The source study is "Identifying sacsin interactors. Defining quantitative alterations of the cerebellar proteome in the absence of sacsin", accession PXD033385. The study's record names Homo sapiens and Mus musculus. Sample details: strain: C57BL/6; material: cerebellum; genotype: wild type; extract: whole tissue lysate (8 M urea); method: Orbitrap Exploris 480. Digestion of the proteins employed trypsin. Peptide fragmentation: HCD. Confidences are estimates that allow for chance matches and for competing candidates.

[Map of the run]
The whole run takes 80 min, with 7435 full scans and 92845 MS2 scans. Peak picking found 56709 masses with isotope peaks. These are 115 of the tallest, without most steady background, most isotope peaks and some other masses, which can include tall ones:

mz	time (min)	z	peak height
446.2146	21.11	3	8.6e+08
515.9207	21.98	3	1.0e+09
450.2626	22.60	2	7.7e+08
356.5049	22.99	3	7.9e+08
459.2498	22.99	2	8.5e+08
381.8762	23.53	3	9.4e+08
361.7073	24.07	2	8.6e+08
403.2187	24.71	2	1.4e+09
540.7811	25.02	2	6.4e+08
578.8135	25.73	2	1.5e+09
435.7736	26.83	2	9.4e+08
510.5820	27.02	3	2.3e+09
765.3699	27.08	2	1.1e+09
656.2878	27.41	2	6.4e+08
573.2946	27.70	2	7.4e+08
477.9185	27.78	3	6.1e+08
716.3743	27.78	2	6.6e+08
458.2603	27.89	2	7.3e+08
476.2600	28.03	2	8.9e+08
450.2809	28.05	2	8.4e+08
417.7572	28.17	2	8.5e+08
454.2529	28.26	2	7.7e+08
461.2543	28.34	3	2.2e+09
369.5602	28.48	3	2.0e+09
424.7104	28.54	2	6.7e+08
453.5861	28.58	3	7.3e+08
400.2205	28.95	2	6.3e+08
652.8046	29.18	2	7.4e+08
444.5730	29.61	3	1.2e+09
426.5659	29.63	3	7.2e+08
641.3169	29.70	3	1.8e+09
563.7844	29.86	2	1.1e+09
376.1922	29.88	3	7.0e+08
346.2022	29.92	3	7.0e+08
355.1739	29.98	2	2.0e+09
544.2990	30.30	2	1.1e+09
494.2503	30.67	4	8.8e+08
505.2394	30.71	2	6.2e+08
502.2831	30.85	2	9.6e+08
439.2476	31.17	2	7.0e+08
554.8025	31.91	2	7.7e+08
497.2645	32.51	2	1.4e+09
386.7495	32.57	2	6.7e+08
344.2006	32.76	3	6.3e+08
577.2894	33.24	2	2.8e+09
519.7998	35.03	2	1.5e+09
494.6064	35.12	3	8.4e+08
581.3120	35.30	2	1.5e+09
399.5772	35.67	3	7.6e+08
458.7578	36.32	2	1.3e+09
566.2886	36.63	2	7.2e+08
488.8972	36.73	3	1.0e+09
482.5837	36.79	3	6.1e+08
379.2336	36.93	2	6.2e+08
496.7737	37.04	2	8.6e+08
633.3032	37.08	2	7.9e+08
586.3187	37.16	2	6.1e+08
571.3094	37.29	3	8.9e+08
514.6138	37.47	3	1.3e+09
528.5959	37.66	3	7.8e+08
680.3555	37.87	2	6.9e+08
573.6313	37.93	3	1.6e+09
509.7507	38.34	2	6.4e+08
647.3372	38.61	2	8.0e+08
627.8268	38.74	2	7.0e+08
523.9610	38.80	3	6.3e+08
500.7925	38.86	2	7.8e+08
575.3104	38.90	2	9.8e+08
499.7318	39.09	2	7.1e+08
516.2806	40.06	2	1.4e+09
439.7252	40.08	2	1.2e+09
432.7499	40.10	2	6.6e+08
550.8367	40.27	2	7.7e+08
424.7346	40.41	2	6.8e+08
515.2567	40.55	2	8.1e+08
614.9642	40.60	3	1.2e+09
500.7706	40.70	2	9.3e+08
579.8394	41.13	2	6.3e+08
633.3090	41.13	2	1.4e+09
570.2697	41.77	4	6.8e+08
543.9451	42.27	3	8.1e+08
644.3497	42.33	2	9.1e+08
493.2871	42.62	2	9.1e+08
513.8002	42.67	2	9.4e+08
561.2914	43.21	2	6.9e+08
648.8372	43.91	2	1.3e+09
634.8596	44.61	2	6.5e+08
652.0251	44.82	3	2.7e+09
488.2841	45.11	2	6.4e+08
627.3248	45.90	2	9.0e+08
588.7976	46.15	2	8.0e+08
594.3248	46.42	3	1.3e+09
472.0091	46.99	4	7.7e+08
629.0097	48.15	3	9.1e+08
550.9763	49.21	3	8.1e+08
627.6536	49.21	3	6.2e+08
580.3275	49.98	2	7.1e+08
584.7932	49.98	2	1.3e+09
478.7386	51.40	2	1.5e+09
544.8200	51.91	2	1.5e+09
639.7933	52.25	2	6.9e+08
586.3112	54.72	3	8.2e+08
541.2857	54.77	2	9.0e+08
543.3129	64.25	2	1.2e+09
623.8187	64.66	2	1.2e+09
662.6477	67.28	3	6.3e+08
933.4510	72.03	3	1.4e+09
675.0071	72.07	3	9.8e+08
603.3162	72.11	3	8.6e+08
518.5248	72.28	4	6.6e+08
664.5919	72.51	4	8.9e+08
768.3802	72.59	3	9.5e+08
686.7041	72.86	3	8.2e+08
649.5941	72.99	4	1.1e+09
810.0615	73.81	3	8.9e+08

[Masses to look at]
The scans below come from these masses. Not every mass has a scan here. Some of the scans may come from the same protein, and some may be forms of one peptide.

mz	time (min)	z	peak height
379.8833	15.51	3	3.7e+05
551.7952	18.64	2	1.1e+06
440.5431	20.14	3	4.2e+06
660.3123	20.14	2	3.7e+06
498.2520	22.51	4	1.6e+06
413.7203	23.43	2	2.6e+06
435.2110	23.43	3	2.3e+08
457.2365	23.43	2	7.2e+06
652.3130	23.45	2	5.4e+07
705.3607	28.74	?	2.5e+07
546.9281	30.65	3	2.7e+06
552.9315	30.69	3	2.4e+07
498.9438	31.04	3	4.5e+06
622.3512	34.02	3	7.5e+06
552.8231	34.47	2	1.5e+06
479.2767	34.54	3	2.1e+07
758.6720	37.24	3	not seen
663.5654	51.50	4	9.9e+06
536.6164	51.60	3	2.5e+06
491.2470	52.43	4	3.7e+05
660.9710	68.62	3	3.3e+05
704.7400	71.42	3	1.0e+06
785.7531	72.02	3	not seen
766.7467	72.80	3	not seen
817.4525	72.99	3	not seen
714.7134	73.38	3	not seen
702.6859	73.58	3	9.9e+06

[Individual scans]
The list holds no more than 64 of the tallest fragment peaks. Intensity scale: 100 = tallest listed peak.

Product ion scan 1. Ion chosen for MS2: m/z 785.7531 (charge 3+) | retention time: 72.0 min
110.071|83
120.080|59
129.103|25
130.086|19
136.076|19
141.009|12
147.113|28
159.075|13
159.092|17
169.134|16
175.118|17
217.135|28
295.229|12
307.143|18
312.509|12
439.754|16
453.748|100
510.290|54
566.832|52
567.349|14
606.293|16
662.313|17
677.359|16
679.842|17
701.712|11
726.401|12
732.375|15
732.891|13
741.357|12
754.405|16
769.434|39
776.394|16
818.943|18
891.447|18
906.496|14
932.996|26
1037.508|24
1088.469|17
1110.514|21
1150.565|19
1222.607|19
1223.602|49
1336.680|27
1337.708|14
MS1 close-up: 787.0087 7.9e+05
Peak labels: y1 147.11 | y2 307.14 | y5 606.29 | y9 1110.51 | y10 1223.60 | y11 1336.68 | b8 769.43 | b9 906.50 | b9++ 453.75 | b10++ 510.29 | b11++ 566.83 | b15++ 818.94 | b17++ 933.00 | y1-H2O 129.10 | y1-NH3 130.09 | imm(H) 110.07 | imm(F) 120.08
Rank 1: RLGANSGLHIIIFDEIDAIC(+57.02)K
Match confidence: 0.99
From: Vesicle-fusing ATPase (Nsf, P46460)

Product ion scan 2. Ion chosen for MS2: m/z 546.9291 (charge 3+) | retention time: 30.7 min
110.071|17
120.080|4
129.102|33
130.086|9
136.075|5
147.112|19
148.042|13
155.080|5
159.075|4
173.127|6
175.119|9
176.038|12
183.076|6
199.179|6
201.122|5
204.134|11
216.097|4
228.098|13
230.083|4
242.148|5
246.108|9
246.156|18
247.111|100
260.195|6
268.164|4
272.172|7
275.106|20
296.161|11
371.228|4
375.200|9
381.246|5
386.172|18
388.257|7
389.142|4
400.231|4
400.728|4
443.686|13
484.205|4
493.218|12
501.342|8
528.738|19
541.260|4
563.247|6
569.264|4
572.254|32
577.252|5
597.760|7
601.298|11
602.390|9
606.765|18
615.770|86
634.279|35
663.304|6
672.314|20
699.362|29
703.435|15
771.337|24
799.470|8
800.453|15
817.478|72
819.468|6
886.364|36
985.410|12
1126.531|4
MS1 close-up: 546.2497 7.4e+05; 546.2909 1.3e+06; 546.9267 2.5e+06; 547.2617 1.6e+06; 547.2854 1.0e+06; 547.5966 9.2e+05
Peak labels: y1 175.12 | y2 246.16 | y3 375.20 | y5 577.25 | y6 634.28 | y7 771.34 | y7++ 386.17 | y8 886.36 | y8++ 443.69 | y9++ 493.22 | y10++ 528.74 | y11++ 572.25 | y12++ 615.77 | y13++ 672.31 | b2 183.08 | b3 296.16 | y11-H2O++ 563.25 | y12-H2O++ 606.77 | y13-H2O++ 663.30 | a2 155.08 | a3 268.16 | SA internal 159.08 | LS-CO internal 173.13 | LS internal 201.12 | SSA-H2O internal 228.10 | SSA internal 246.11 | imm(H) 110.07
Rank 1: (-18.01)-EALLSSAVDHGSDEAR
Match confidence: 0.75
From: T-complex protein 1 subunit beta (Cct2, P80314), if the peptide is right

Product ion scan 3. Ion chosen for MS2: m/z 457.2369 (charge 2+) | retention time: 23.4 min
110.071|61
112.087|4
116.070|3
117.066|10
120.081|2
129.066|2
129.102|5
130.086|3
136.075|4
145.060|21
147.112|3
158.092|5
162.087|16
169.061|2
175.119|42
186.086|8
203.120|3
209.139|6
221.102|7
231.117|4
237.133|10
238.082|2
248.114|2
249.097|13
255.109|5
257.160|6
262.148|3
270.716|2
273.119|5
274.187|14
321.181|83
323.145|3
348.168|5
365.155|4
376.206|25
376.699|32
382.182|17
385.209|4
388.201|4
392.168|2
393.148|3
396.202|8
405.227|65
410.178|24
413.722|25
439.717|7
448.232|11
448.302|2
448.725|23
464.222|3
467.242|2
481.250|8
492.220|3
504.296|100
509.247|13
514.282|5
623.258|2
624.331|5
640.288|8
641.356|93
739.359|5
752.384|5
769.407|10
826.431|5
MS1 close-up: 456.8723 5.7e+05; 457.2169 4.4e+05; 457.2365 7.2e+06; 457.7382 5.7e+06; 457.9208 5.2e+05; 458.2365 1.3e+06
Peak labels: y1 175.12 | y2 274.19 | y3 405.23 | y4 504.30 | y5 641.36 | y5++ 321.18 | y6 769.41 | y6++ 385.21 | y7 826.43 | y7++ 413.72 | b2 145.06 | b3 273.12 | b4 410.18 | b5 509.25 | b6 640.29 | b7 739.36 | y1-NH3 158.09 | y2-NH3 257.16 | y3-NH3 388.20 | y5-NH3 624.33 | y6-NH3 752.38 | y6-NH3++ 376.70 | b3-H2O 255.11 | b4-H2O 392.17 | b4-NH3 393.15 | b5-NH3 492.22 | b6-NH3 623.26 | a2 117.07 | a4 382.18 | a5 481.25 | prec-H2O++ 448.23 | prec-NH3++ 448.73 | GQ internal 186.09 | VM-CO internal 203.12 | HV-CO internal 209.14 | VM internal 231.12 | HV internal 237.13 | GQH internal 323.15 | HVMV internal 467.24 | imm(H) 110.07 | imm(R-NH3) 112.09
Rank 1: SGQHVMVR
Match confidence: 0.99
From: Vesicle-fusing ATPase (Nsf, P46460)

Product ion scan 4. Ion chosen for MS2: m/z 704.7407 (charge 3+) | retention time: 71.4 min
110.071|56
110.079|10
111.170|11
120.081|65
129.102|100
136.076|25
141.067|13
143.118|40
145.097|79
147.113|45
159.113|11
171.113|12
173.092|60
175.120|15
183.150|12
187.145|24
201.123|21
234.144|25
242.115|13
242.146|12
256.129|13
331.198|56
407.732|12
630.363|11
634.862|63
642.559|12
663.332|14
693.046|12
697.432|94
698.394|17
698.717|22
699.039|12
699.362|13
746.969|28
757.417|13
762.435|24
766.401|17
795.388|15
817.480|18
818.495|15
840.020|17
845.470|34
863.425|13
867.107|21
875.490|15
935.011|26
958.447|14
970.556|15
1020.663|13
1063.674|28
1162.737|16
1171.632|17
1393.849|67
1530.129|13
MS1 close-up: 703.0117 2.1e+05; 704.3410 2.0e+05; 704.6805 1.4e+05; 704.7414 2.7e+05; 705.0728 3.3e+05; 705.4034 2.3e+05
Peak labels: y1 147.11 | y2 234.14 | y3 331.20 | y9 1020.66 | y12 1393.85 | y12++ 697.43 | y13++ 746.97 | y15++ 840.02 | y18++ 970.56 | b2 173.09 | y1-H2O 129.10 | b3-H2O 242.12 | a2 145.10 | imm(Y) 136.08
Rank 1: TASSSSVVPYLPRLPLLPSK
Match confidence: 0.90
From: Tyrosine-protein kinase ABL2 (Abl2, Q4JIM5)

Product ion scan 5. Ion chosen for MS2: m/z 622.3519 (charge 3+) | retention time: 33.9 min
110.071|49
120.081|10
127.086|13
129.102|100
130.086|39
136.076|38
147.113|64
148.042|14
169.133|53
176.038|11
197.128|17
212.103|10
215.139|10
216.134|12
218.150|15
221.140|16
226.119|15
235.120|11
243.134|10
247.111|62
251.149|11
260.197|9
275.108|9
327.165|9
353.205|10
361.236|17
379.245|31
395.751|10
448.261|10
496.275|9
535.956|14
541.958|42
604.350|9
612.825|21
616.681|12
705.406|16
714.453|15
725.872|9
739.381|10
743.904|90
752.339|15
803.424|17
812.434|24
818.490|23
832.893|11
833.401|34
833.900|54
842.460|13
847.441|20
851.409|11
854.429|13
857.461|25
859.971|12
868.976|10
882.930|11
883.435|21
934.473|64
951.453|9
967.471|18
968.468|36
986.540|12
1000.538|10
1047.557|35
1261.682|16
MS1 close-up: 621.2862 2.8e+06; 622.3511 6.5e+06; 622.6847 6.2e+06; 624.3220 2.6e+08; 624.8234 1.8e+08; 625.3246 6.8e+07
Peak labels: y1 147.11 | y7 847.44 | y8 934.47 | y9 1047.56 | y13++ 743.90 | y13+++ 496.28 | y14++ 812.43 | y14+++ 541.96 | y15++ 868.98 | b3 379.25 | b6 705.41 | b6++ 353.21 | b7 818.49 | b15++ 859.97 | y1-H2O 129.10 | y1-NH3 130.09 | y14-H2O++ 803.42 | b3-H2O 361.24 | prec-NH3+++ 616.68 | PQT internal 327.17 | imm(H) 110.07
Rank 1: KIHPQTIISGWREATK
Match confidence: 0.99
From: T-complex protein 1 subunit beta (Cct2, P80314)

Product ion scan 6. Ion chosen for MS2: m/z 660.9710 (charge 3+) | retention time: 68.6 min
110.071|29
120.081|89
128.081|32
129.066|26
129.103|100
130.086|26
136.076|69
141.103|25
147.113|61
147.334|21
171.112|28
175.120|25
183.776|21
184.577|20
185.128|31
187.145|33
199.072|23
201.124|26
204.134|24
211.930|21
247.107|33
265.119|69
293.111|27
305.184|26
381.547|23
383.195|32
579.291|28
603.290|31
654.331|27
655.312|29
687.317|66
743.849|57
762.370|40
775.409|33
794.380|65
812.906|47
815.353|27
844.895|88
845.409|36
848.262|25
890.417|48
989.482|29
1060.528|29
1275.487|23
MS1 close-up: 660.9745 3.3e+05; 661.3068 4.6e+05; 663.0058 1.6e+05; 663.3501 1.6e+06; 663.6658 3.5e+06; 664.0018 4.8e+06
Peak labels: y1 147.11 | y2 204.13 | y3 305.18 | y7 815.35 | y11++ 687.32 | y12++ 743.85 | y13++ 794.38 | y14++ 844.90 | b2 293.11 | y1-H2O 129.10 | y1-NH3 130.09 | y11-CH4SO++ 655.31 | y14-CH4SO++ 812.91 | a2 265.12 | imm(F) 120.08 | imm(Y) 136.08
Rank 1: EYTTIC(+57.02)RLESFM(+15.99)ETGK
Match confidence: 0.99
From: Interferon-inducible double-stranded RNA-dependent protein kinase activator A (Prkra, Q9WTX2)

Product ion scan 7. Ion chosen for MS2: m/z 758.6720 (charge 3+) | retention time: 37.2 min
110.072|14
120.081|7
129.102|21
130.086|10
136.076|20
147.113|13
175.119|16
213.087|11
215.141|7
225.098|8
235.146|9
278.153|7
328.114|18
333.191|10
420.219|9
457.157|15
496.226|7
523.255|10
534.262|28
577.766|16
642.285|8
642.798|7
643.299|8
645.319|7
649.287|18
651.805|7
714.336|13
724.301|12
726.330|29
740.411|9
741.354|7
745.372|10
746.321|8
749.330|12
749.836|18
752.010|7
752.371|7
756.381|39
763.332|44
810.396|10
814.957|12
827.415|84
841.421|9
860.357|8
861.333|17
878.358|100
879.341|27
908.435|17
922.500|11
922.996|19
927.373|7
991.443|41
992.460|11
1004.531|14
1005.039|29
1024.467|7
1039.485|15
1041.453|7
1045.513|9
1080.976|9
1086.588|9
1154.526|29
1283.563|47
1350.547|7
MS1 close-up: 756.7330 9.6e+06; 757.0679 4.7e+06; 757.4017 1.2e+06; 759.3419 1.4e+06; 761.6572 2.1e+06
Peak labels: y1 175.12 | y3 333.19 | y4 420.22 | y5 534.26 | y6 649.29 | y7 763.33 | y8 878.36 | y9 991.44 | y9++ 496.23 | y12 1350.55 | y13++ 724.30 | b6 756.38 | b7 827.42 | b9 1039.49 | b10 1154.53 | b10++ 577.77 | b11 1283.56 | b11++ 642.29 | y8-H2O 860.36 | y8-NH3 861.33 | b7-NH3 810.40 | b19-H2O++ 1041.45 | PD internal 213.09 | PDD internal 328.11 | PDDE internal 457.16
Rank 1: INARWDAPDDELDNDNSSAR
Match confidence: 0.99
From: Spectrin beta chain, erythrocytic (Sptb, P15508)

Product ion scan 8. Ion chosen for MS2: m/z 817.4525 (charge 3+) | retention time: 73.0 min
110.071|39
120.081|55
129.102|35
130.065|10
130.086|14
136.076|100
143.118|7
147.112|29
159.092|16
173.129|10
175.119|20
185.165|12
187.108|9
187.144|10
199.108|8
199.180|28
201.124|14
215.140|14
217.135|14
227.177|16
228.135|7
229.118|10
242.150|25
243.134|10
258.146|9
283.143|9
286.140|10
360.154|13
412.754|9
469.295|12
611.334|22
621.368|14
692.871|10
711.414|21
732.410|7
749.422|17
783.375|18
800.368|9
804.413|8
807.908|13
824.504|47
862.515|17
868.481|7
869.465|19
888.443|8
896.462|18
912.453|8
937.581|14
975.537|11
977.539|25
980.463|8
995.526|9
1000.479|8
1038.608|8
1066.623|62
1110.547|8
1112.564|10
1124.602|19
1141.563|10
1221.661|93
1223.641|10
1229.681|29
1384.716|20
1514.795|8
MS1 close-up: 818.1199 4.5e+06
Peak labels: y1 175.12 | y5 621.37 | y6 749.42 | y7 862.52 | y8 977.54 | y9 1124.60 | y10 1221.66 | y10++ 611.33 | y11 1384.72 | y11++ 692.87 | b7 711.41 | b8 824.50 | b8++ 412.75 | b9 937.58 | b9++ 469.30 | b10 1066.62 | b11 1229.68 | y6-NH3 732.41 | b2-NH3++ 120.08 | SV internal 187.11 | PT internal 199.11 | II-CO internal 199.18 | DL-CO internal 201.12 | IE-CO internal 215.14 | II internal 227.18 | DL internal 229.12 | LQ internal 242.15 | IE internal 243.13 | PFD internal 360.15 | imm(Y) 136.08
Rank 1: VRVPTTGIIEYPFDLQSVIFR
Match confidence: 0.99
From: Guanine nucleotide-binding protein G(q) subunit alpha (Gnaq, P21279)

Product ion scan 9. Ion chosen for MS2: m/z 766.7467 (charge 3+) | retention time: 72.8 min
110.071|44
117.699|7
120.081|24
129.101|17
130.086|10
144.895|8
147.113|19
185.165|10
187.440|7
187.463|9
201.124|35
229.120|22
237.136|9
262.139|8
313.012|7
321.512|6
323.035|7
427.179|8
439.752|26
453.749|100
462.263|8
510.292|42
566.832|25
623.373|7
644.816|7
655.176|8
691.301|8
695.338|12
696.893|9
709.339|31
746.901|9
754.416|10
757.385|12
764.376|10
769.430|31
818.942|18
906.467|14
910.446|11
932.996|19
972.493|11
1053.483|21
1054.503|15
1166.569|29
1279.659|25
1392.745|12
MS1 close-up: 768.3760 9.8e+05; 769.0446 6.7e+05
Relative to scan 1, this peptide measures about 57.02 Da lighter. Shared peaks include that scan's b8, b9++, b10++, b11++, b15++, b17++ and y1. Shifted by that mass: that scan's y9 to 1053.48, y10 to 1166.57, y11 to 1279.66.
Peak labels: y1 147.11 | y9 1053.48 | y10 1166.57 | y11 1279.66 | y12 1392.75 | b8 769.43 | b9++ 453.75 | b10++ 510.29 | b11++ 566.83 | b12++ 623.37 | b14++ 754.42 | b15++ 818.94 | b17++ 933.00 | y1-H2O 129.10 | y1-NH3 130.09 | ID-CO internal 201.12 | ID internal 229.12 | imm(H) 110.07 | imm(F) 120.08
Rank 1: RLGANSGLHIIIFDEIDAICK
Match confidence: 0.90
From: Vesicle-fusing ATPase (Nsf, P46460)

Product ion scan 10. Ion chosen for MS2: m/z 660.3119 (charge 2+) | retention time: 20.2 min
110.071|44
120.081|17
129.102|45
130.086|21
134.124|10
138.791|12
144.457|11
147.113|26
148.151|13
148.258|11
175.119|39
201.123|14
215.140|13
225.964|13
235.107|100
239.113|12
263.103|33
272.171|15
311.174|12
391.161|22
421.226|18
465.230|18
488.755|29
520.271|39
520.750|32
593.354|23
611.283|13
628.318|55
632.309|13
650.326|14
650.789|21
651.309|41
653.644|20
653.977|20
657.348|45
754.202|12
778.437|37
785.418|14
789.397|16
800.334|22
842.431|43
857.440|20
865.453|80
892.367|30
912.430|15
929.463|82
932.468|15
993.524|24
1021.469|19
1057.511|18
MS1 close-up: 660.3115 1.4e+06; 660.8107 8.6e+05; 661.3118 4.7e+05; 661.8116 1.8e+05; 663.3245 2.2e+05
Peak labels: y1 175.12 | y3 421.23 | y5 657.35 | y6 785.42 | y7 842.43 | y8 929.46 | y8++ 465.23 | y9 1057.51 | b2 263.10 | b3 391.16 | b7 800.33 | y5-CH4SO 593.35 | y7-CH4SO 778.44 | y8-NH3 912.43 | y9-CH4SO 993.52 | y9-NH3++ 520.75 | a2 235.11 | prec-H2O++ 651.31 | imm(H) 110.07 | imm(F) 120.08
Rank 1: DFQSGQHVM(+15.99)VR
Match confidence: 0.99
From: Vesicle-fusing ATPase (Nsf, P46460)

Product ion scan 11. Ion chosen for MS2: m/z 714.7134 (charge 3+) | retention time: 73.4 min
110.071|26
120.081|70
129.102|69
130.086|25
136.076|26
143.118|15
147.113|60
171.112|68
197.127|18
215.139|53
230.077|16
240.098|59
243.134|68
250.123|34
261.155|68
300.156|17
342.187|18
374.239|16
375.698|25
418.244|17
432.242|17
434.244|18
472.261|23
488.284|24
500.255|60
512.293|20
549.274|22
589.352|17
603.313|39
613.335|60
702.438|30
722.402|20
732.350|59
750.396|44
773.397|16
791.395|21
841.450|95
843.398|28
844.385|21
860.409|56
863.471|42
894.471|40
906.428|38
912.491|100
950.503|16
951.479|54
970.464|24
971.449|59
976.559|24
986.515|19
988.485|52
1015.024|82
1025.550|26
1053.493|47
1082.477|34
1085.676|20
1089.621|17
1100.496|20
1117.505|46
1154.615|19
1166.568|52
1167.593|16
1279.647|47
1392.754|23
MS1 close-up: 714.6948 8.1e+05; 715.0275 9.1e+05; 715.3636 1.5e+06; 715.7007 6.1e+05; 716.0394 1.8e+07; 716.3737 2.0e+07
Relative to scan 9, the neutral mass is about 156.10 Da lighter. Recurring here: scan 9's y1, y9, y10, y11 and y12. Moved by the same mass, divided by the ion's charge: scan 9's b8 to 613.34 (b7 here), b9++ to 375.70 (b8++ here), b10++ to 432.24 (b9++ here).
Peak labels: y1 147.11 | y2 250.12 | y4 434.24 | y5 549.27 | y7 791.40 | y8 906.43 | y9 1053.49 | y10 1166.57 | y11 1279.65 | y12 1392.75 | y18++ 986.52 | y19++ 1015.02 | b2 171.11 | b6 500.26 | b7 613.34 | b8 750.40 | b8++ 375.70 | b9 863.47 | b9++ 432.24 | b10 976.56 | b11 1089.62 | y1-H2O 129.10 | y1-NH3 130.09 | y7-H2O 773.40 | y15-H2O++ 841.45 | a2 143.12 | EI-CO internal 215.14 | EI internal 243.13 | IDA internal 300.16 | imm(H) 110.07 | imm(F) 120.08
Rank 1: LGANSGLHIIIFDEIDAICK
Match confidence: 0.99
From: Vesicle-fusing ATPase (Nsf, P46460)

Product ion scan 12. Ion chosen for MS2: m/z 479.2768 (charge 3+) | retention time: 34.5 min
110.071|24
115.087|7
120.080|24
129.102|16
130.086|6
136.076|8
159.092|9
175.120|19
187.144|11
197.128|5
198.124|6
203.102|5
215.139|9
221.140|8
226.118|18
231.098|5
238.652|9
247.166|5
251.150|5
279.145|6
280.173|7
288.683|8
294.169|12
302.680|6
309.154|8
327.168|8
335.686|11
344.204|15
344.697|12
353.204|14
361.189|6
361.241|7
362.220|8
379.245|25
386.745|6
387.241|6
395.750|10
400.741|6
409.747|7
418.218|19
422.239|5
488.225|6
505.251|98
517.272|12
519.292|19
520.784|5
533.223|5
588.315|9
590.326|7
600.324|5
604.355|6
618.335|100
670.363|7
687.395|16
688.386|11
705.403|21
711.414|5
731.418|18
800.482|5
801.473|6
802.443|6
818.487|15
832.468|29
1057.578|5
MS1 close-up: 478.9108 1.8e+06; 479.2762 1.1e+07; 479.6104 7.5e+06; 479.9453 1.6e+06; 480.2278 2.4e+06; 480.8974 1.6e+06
Compared with scan 5, the neutral mass is about 429.23 Da lighter. Shared peaks include that scan's b3, b6, b6++ and b7. Moved by the same mass: that scan's y7 to 418.22 (y3 here), y8 to 505.25 (y4 here), y9 to 618.34 (y5 here).
Peak labels: y1 175.12 | y3 418.22 | y4 505.25 | y5 618.34 | y6 731.42 | y7 832.47 | y9 1057.58 | b3 379.25 | b4++ 238.65 | b5 604.36 | b5++ 302.68 | b6 705.40 | b6++ 353.20 | b7 818.49 | b7++ 409.75 | y4-NH3 488.23 | y5-H2O 600.32 | y9-NH3++ 520.78 | b3-NH3 362.22 | b5-NH3++ 294.17 | b6-H2O 687.40 | b6-H2O++ 344.20 | b7-H2O 800.48 | b7-H2O++ 400.74 | TI-CO internal 187.14 | TI-H2O internal 197.13 | PQ-CO internal 198.12 | TI internal 215.14 | PQ internal 226.12 | IH internal 251.15 | PQT-H2O internal 309.15 | PQT internal 327.17 | imm(H) 110.07 | imm(W) 159.09
Rank 1: KIHPQTIISGWR
Match confidence: 0.99
From: T-complex protein 1 subunit beta (Cct2, P80314)

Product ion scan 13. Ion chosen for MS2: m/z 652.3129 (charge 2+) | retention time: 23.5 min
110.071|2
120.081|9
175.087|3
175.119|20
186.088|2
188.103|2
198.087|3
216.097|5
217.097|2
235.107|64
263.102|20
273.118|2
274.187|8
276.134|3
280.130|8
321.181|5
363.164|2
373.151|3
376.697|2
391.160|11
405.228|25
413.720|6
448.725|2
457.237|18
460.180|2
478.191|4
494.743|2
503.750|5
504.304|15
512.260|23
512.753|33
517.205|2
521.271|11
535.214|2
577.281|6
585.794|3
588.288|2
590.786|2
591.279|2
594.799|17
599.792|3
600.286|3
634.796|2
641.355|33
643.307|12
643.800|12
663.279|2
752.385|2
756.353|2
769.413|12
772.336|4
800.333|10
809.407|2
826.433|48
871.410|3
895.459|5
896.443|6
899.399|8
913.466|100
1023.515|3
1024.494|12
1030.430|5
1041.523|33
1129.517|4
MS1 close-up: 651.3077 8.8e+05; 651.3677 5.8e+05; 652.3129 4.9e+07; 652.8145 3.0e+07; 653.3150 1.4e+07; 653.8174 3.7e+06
Compared with scan 10, this peptide measures about 16.00 Da lighter. Recurring here: scan 10's b2, b3, b7 and y1. Shifted by that mass: scan 10's y3 to 405.23, y5 to 641.36, y6 to 769.41, y7 to 826.43, y8 to 913.47.
Peak labels: y1 175.12 | y2 274.19 | y3 405.23 | y5 641.36 | y5++ 321.18 | y6 769.41 | y7 826.43 | y7++ 413.72 | y8 913.47 | y8++ 457.24 | y9 1041.52 | y9++ 521.27 | y10++ 594.80 | b2 263.10 | b3 391.16 | b4 478.19 | b5 535.21 | b6 663.28 | b7 800.33 | b8 899.40 | b10 1129.52 | y6-NH3 752.39 | y6-NH3++ 376.70 | y7-NH3 809.41 | y8-H2O 895.46 | y8-NH3 896.44 | y8-NH3++ 448.73 | y9-H2O 1023.52 | y9-NH3 1024.49 | y9-H2O++ 512.26 | y9-NH3++ 512.75 | y10-H2O++ 585.79 | b3-H2O 373.15 | b4-H2O 460.18 | b5-H2O 517.21 | a2 235.11 | a3 363.16 | a7 772.34 | a8 871.41 | prec-H2O++ 643.31 | prec-NH3++ 643.80 | GQ internal 186.09 | QS-CO internal 188.10 | QS-H2O internal 198.09 | QS internal 216.10 | QSG internal 273.12 | FQ internal 276.13 | imm(H) 110.07 | imm(F) 120.08
Rank 1: DFQSGQHVMVR
Match confidence: 0.99
From: Vesicle-fusing ATPase (Nsf, P46460)

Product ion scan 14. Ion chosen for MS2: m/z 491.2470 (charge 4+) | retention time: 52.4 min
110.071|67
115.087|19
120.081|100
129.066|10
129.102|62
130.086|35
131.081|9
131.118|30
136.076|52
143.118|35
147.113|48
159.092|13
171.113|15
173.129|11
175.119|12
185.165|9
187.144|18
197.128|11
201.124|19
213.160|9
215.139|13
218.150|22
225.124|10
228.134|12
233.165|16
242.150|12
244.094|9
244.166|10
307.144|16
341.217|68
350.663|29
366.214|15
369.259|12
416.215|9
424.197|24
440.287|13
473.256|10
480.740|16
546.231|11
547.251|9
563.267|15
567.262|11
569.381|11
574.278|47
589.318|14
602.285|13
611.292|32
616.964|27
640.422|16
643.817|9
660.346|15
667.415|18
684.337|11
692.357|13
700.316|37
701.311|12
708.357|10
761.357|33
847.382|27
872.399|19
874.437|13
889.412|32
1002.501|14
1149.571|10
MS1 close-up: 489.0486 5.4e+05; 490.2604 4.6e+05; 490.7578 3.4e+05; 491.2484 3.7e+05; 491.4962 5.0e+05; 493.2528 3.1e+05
Peak labels: y1 147.11 | y2 307.14 | y5 700.32 | y5++ 350.66 | y6 847.38 | y6++ 424.20 | y7++ 480.74 | y10++ 602.29 | y14+++ 574.28 | y15+++ 616.96 | b2 242.15 | b5 660.35 | b9 1002.50 | y1-H2O 129.10 | y1-NH3 130.09 | y4-NH3 546.23 | b2-NH3 225.12 | AG internal 129.07 | VA-CO internal 143.12 | VA internal 171.11 | VAG internal 228.13 | AGD internal 244.09 | imm(H) 110.07 | imm(F) 120.08
Rank 1: LQFRDVAGDIFHQQC(+57.02)K
Match confidence: 0.99
From: Glucose-6-phosphate 1-dehydrogenase X (G6pdx, Q00612)

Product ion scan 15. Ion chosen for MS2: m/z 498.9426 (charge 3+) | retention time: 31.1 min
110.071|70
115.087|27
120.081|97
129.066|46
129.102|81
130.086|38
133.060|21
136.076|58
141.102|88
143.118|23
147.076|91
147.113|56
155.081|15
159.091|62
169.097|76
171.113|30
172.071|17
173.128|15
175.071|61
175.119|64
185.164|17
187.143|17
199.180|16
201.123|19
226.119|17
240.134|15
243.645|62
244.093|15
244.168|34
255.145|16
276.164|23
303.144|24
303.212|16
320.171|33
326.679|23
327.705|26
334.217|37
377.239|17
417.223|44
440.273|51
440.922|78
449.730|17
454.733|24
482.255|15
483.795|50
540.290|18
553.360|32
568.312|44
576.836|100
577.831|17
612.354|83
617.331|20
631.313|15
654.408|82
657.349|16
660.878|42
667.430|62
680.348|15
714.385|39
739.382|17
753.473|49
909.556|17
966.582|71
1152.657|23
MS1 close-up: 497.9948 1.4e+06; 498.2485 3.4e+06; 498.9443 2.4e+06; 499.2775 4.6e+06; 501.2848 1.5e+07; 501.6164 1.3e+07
Peak labels: y1 147.11 | y2 303.21 | y3 440.27 | y4 553.36 | y5 654.41 | y5++ 327.71 | y6 753.47 | y6++ 377.24 | y8 909.56 | y9 966.58 | y9++ 483.80 | y10 1152.66 | y10++ 576.84 | y11++ 612.35 | y12++ 660.88 | y12+++ 440.92 | b2 175.07 | y1-H2O 129.10 | y1-NH3 130.09 | a2 147.08 | PA-CO internal 141.10 | PA internal 169.10 | VT-CO internal 173.13 | VT internal 201.12 | imm(H) 110.07 | imm(W) 159.09
Rank 1: SSPAWGGVVTLHRK
Match confidence: 0.99
From: Alanyl-tRNA editing protein Aarsd1 (Aarsd1, Q3THG9)

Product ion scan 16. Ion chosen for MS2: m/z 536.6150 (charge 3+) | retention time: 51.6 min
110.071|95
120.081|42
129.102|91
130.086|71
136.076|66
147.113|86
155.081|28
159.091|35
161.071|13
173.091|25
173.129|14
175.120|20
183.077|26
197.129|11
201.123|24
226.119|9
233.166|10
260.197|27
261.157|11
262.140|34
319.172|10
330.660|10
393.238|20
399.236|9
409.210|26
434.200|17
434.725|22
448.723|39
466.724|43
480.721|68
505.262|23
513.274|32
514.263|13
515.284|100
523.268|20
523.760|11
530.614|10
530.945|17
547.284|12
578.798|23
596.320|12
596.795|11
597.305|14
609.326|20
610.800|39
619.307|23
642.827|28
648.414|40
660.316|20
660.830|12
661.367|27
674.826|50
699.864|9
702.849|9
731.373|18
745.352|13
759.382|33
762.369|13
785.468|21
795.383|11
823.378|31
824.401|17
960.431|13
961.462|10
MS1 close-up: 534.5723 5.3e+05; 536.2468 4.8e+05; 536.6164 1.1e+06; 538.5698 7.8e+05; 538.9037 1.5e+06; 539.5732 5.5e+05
Peak labels: y1 147.11 | y2 260.20 | y5 648.41 | y6 785.47 | y6++ 393.24 | b3 399.24 | b4 513.27 | b5 660.32 | b5++ 330.66 | b6 823.38 | b7 960.43 | b7++ 480.72 | b9++ 610.80 | b10++ 674.83 | b11++ 731.37 | y1-H2O 129.10 | y1-NH3 130.09 | y9-NH3++ 596.80 | y10-H2O++ 660.83 | b5-CH4SO 596.32 | b6-CH4SO 759.38 | a6 795.38 | prec-CH4SO+++ 515.28 | prec-H2O+++ 530.61 | prec-NH3+++ 530.95 | imm(H) 110.07 | imm(F) 120.08 | imm(Y) 136.08
Rank 1: RLENM(+15.99)YHLFQLK
Match confidence: 0.99
From: Spectrin beta chain, erythrocytic (Sptb, P15508)

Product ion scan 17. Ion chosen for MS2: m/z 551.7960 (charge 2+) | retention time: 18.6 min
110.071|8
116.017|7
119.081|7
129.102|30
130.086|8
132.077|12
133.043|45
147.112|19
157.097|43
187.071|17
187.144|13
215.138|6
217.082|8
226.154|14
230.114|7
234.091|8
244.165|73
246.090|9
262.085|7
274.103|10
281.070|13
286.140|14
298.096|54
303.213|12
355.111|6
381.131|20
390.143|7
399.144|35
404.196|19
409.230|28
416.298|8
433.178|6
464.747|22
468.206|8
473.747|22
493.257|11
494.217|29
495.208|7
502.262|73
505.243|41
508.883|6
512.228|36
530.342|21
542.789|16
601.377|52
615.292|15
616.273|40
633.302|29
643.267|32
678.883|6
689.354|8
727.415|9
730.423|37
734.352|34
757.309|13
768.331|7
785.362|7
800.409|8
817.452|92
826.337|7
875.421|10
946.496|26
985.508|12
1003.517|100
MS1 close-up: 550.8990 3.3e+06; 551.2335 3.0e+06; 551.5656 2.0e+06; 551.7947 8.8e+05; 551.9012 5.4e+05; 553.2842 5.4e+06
Peak labels: y1 147.11 | y2 303.21 | y3 416.30 | y4 530.34 | y5 601.38 | y6 730.42 | y7 817.45 | y7++ 409.23 | y8 946.50 | y8++ 473.75 | y9 1003.52 | y9++ 502.26 | b2 157.10 | b3 286.14 | y1-NH3 130.09 | y8-H2O++ 464.75 | y9-H2O 985.51 | y9-H2O++ 493.26 | a2 129.10 | prec-H2O++ 542.79 | GE internal 187.07 | ES internal 217.08 | GES internal 274.10
Rank 1: VGESEANIRK
Match confidence: 0.99
From: Vesicle-fusing ATPase (Nsf, P46460)

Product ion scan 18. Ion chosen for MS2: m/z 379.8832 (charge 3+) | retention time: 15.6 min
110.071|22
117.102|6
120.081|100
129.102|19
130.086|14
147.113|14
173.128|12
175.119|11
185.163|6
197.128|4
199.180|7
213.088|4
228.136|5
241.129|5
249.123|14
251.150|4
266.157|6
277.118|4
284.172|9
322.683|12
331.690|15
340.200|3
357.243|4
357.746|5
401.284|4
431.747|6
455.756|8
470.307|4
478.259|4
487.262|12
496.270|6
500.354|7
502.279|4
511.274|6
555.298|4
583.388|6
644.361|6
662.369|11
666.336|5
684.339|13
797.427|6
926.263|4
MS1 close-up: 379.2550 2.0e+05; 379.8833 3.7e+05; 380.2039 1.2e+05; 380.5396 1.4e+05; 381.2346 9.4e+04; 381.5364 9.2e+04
Peak labels: y1 147.11 | y2 284.17 | y4 555.30 | y5 684.34 | y6 797.43 | y7++ 455.76 | b2 228.14 | b8++ 496.27 | y1-H2O 129.10 | y1-NH3 130.09 | y5-H2O 666.34 | y8-NH3++ 511.27 | b8-H2O++ 487.26 | imm(H) 110.07
Rank 1: VQLIEDRHK
Match confidence: 0.95
From: Spectrin beta chain, erythrocytic (Sptb, P15508)

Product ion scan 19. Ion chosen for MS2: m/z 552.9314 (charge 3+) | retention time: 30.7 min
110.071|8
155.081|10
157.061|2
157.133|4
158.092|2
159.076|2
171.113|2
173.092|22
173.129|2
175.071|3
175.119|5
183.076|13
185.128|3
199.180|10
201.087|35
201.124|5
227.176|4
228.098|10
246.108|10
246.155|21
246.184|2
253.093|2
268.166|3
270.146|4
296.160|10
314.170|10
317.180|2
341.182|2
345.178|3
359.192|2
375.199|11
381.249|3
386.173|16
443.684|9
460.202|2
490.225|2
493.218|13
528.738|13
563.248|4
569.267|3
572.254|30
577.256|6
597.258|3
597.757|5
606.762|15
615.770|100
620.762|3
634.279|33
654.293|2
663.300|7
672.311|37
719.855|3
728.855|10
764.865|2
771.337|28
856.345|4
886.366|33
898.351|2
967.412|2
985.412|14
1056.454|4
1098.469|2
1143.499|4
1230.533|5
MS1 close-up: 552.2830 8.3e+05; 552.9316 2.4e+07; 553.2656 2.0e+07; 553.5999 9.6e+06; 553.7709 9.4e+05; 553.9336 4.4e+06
Peak labels: y1 175.12 | y2 246.16 | y3 375.20 | y4 490.23 | y5 577.26 | y6 634.28 | y7 771.34 | y7++ 386.17 | y8 886.37 | y8++ 443.68 | y9++ 493.22 | y10++ 528.74 | y11 1143.50 | y11++ 572.25 | y12 1230.53 | y12++ 615.77 | y13++ 672.31 | y14++ 728.86 | b2 201.09 | b3 314.17 | y1-NH3 158.09 | y9-H2O 967.41 | y11-H2O++ 563.25 | y12-H2O++ 606.76 | y13-H2O++ 663.30 | y14-H2O++ 719.86 | b2-H2O 183.08 | b3-H2O 296.16 | a2 173.09 | SS-H2O internal 157.06 | AL-CO internal 157.13 | SA internal 159.08 | AV internal 171.11 | LS-CO internal 173.13 | SS internal 175.07 | AL internal 185.13 | LL-CO internal 199.18 | LS internal 201.12 | LL internal 227.18 | SSA-H2O internal 228.10 | SSA internal 246.11 | DH internal 253.09 | SSAV internal 345.18 | LSSA internal 359.19 | imm(H) 110.07
Rank 1: EALLSSAVDHGSDEAR
Match confidence: 0.99
From: T-complex protein 1 subunit beta (Cct2, P80314)

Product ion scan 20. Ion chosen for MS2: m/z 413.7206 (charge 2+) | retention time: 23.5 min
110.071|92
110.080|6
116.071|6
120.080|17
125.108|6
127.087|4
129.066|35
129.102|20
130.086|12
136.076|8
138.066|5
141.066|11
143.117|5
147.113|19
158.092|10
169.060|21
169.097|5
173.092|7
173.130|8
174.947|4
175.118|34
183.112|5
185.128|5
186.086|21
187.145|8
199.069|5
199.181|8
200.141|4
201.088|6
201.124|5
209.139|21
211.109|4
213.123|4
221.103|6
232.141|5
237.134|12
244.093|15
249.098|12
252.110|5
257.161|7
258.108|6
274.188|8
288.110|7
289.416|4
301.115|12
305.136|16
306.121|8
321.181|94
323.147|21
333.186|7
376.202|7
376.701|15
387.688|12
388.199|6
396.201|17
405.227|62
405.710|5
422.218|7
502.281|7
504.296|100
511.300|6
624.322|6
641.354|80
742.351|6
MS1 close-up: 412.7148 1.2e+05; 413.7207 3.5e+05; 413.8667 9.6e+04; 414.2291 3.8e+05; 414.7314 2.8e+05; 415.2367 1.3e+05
Compared with scan 3, the neutral mass is about 87.03 Da lighter. The two peak together, so the shorter may have broken off the longer in the ion source. Recurring here: that scan's y1, y2, y3, y4, y5 and y5++. Moved by the same mass: scan 3's b3 to 186.09 (b2 here), b4 to 323.15 (b3 here), b5 to 422.22 (b4 here).
Peak labels: y1 175.12 | y2 274.19 | y3 405.23 | y4 504.30 | y5 641.35 | y5++ 321.18 | b2 186.09 | b3 323.15 | b4 422.22 | y2-NH3 257.16 | y3-NH3 388.20 | y5-NH3 624.32 | y6-NH3++ 376.70 | b2-NH3 169.06 | b3-H2O 305.14 | b3-NH3 306.12 | a2 158.09 | HV-CO internal 209.14 | HV internal 237.13 | imm(H) 110.07
Rank 1: GQHVMVR
Match confidence: 0.98
From: Vesicle-fusing ATPase (Nsf, P46460)

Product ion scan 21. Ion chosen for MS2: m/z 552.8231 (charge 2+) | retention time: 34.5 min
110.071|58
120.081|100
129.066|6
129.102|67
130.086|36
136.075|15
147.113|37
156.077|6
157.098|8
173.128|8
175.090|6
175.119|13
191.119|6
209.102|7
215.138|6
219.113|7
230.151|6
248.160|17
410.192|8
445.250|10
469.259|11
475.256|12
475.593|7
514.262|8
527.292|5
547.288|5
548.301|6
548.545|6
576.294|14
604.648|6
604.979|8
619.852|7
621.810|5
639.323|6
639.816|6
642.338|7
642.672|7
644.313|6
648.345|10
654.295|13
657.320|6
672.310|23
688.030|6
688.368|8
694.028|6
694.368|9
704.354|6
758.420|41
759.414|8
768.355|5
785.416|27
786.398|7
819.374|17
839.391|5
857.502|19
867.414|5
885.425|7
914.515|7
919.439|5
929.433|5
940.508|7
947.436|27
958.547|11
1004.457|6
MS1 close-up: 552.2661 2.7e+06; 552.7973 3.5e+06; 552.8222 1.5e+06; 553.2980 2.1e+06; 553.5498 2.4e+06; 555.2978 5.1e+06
Peak labels: y1 147.11 | y2 248.16 | b6 758.42 | y1-H2O 129.10 | y1-NH3 130.09 | y2-H2O 230.15 | imm(Y) 136.08
Rank 1: LYRLPDVTK
Match confidence: 0.90
From: Glycylpeptide N-tetradecanoyltransferase 2 (Nmt2, O70311)

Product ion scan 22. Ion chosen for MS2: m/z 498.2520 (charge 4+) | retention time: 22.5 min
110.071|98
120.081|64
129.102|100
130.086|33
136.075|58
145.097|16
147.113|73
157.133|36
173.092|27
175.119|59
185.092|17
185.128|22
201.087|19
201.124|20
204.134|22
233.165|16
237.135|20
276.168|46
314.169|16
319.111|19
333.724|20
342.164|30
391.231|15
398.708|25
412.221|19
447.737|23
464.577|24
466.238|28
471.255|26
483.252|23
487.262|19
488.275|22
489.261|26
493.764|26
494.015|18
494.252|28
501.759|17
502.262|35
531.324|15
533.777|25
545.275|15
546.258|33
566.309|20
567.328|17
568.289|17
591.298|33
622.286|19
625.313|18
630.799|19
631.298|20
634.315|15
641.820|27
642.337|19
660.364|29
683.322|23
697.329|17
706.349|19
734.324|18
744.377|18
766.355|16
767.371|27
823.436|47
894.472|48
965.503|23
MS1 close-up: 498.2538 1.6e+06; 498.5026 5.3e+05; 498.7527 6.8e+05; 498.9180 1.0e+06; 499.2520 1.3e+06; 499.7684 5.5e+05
Peak labels: y1 147.11 | y4 531.32 | y5 660.36 | y6 823.44 | y6++ 412.22 | y7 894.47 | y7++ 447.74 | y8 965.50 | y8++ 483.25 | y9++ 533.78 | y10++ 591.30 | y11++ 641.82 | y12++ 706.35 | b4 466.24 | y1-H2O 129.10 | y1-NH3 130.09 | y12-H2O++ 697.33 | EAI internal 314.17 | imm(H) 110.07 | imm(Y) 136.08
Rank 1: KHEAIETDTAAYEERVK
Match confidence: 0.99
From: Spectrin beta chain, erythrocytic (Sptb, P15508)

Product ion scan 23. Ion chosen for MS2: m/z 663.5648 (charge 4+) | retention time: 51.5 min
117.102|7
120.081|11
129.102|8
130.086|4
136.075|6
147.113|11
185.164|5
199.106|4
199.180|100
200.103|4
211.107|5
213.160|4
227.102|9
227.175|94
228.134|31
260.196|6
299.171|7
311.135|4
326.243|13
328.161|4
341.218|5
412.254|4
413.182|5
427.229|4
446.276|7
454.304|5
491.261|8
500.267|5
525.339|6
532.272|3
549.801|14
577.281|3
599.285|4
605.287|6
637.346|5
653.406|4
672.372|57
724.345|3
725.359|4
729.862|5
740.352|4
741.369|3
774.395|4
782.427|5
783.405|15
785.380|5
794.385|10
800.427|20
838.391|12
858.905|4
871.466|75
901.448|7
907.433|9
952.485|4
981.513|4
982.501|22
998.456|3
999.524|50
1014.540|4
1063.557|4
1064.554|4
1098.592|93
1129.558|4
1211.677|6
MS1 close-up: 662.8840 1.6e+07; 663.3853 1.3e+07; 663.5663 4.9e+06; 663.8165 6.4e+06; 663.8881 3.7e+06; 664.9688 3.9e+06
Peak labels: y1 147.11 | y5 637.35 | y7 901.45 | y8 1014.54 | y9 1129.56 | y12++ 729.86 | y13++ 794.39 | y14++ 858.91 | y15++ 907.43 | y15+++ 605.29 | b5 577.28 | b6 724.35 | b7 838.39 | y1-H2O 129.10 | y1-NH3 130.09 | y13-H2O++ 785.38 | b4-NH3 413.18 | b7-CH4SO 774.40 | imm(F) 120.08 | imm(Y) 136.08
Rank 1: KPGM(+15.99)FFNPEESELDLTYGNRYK
Match confidence: 0.85
From: Glucose-6-phosphate 1-dehydrogenase X (G6pdx, Q00612) (or a close relative)

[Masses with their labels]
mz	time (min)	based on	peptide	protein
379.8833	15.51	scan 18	VQLIEDRHK	Sptb
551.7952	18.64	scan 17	VGESEANIRK	Nsf
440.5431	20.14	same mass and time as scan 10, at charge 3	DFQSGQHVM(+15.99)VR	Nsf
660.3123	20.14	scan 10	DFQSGQHVM(+15.99)VR	Nsf
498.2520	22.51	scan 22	KHEAIETDTAAYEERVK	Sptb
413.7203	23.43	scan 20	GQHVMVR	Nsf
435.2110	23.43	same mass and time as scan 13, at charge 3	DFQSGQHVMVR	Nsf
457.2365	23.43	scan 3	SGQHVMVR	Nsf
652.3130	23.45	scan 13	DFQSGQHVMVR	Nsf
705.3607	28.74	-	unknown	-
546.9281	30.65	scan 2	(-18.01)-EALLSSAVDHGSDEAR (uncertain)	Cct2, if the peptide is right
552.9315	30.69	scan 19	EALLSSAVDHGSDEAR	Cct2
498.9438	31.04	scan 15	SSPAWGGVVTLHRK	Aarsd1
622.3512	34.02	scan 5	KIHPQTIISGWREATK	Cct2
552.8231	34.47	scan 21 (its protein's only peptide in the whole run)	LYRLPDVTK	Nmt2 (rests on one peptide)
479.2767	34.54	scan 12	KIHPQTIISGWR	Cct2
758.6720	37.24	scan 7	INARWDAPDDELDNDNSSAR	Sptb
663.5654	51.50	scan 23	KPGM(+15.99)FFNPEESELDLTYGNRYK	G6pdx (or a close relative)
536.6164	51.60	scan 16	RLENM(+15.99)YHLFQLK	Sptb
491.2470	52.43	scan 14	LQFRDVAGDIFHQQC(+57.02)K	G6pdx
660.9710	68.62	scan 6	EYTTIC(+57.02)RLESFM(+15.99)ETGK	Prkra
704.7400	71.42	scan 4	TASSSSVVPYLPRLPLLPSK	Abl2
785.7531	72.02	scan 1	RLGANSGLHIIIFDEIDAIC(+57.02)K	Nsf
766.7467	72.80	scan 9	RLGANSGLHIIIFDEIDAICK	Nsf
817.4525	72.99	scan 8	VRVPTTGIIEYPFDLQSVIFR	Gnaq
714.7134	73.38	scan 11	LGANSGLHIIIFDEIDAICK	Nsf
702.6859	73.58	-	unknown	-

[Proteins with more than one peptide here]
- Scans 1, 3, 9, 10, 11, 13, 17 and 20: 6 peptides of Vesicle-fusing ATPase (Nsf, P46460). These scans cover residues 28-38, 295-304 and 315-335 of its 744 residues.
- Scans 5, 12 and 19: 3 peptides of T-complex protein 1 subunit beta (Cct2, P80314). These scans cover residues 120-135 and 139-154 of its 535 residues. Scan 2 may belong here too.
- Scans 7, 16, 18 and 22: 4 peptides of Spectrin beta chain, erythrocytic (Sptb, P15508). These scans cover residues 19-38, 455-471, 1241-1249 and 1677-1688 of its 2128 residues.
- Scans 14 and 23: 2 peptides of Glucose-6-phosphate 1-dehydrogenase X (G6pdx, Q00612). These scans cover residues 371-386 and 408-429 of its 515 residues. 1 of the peptides could also come from a close relative.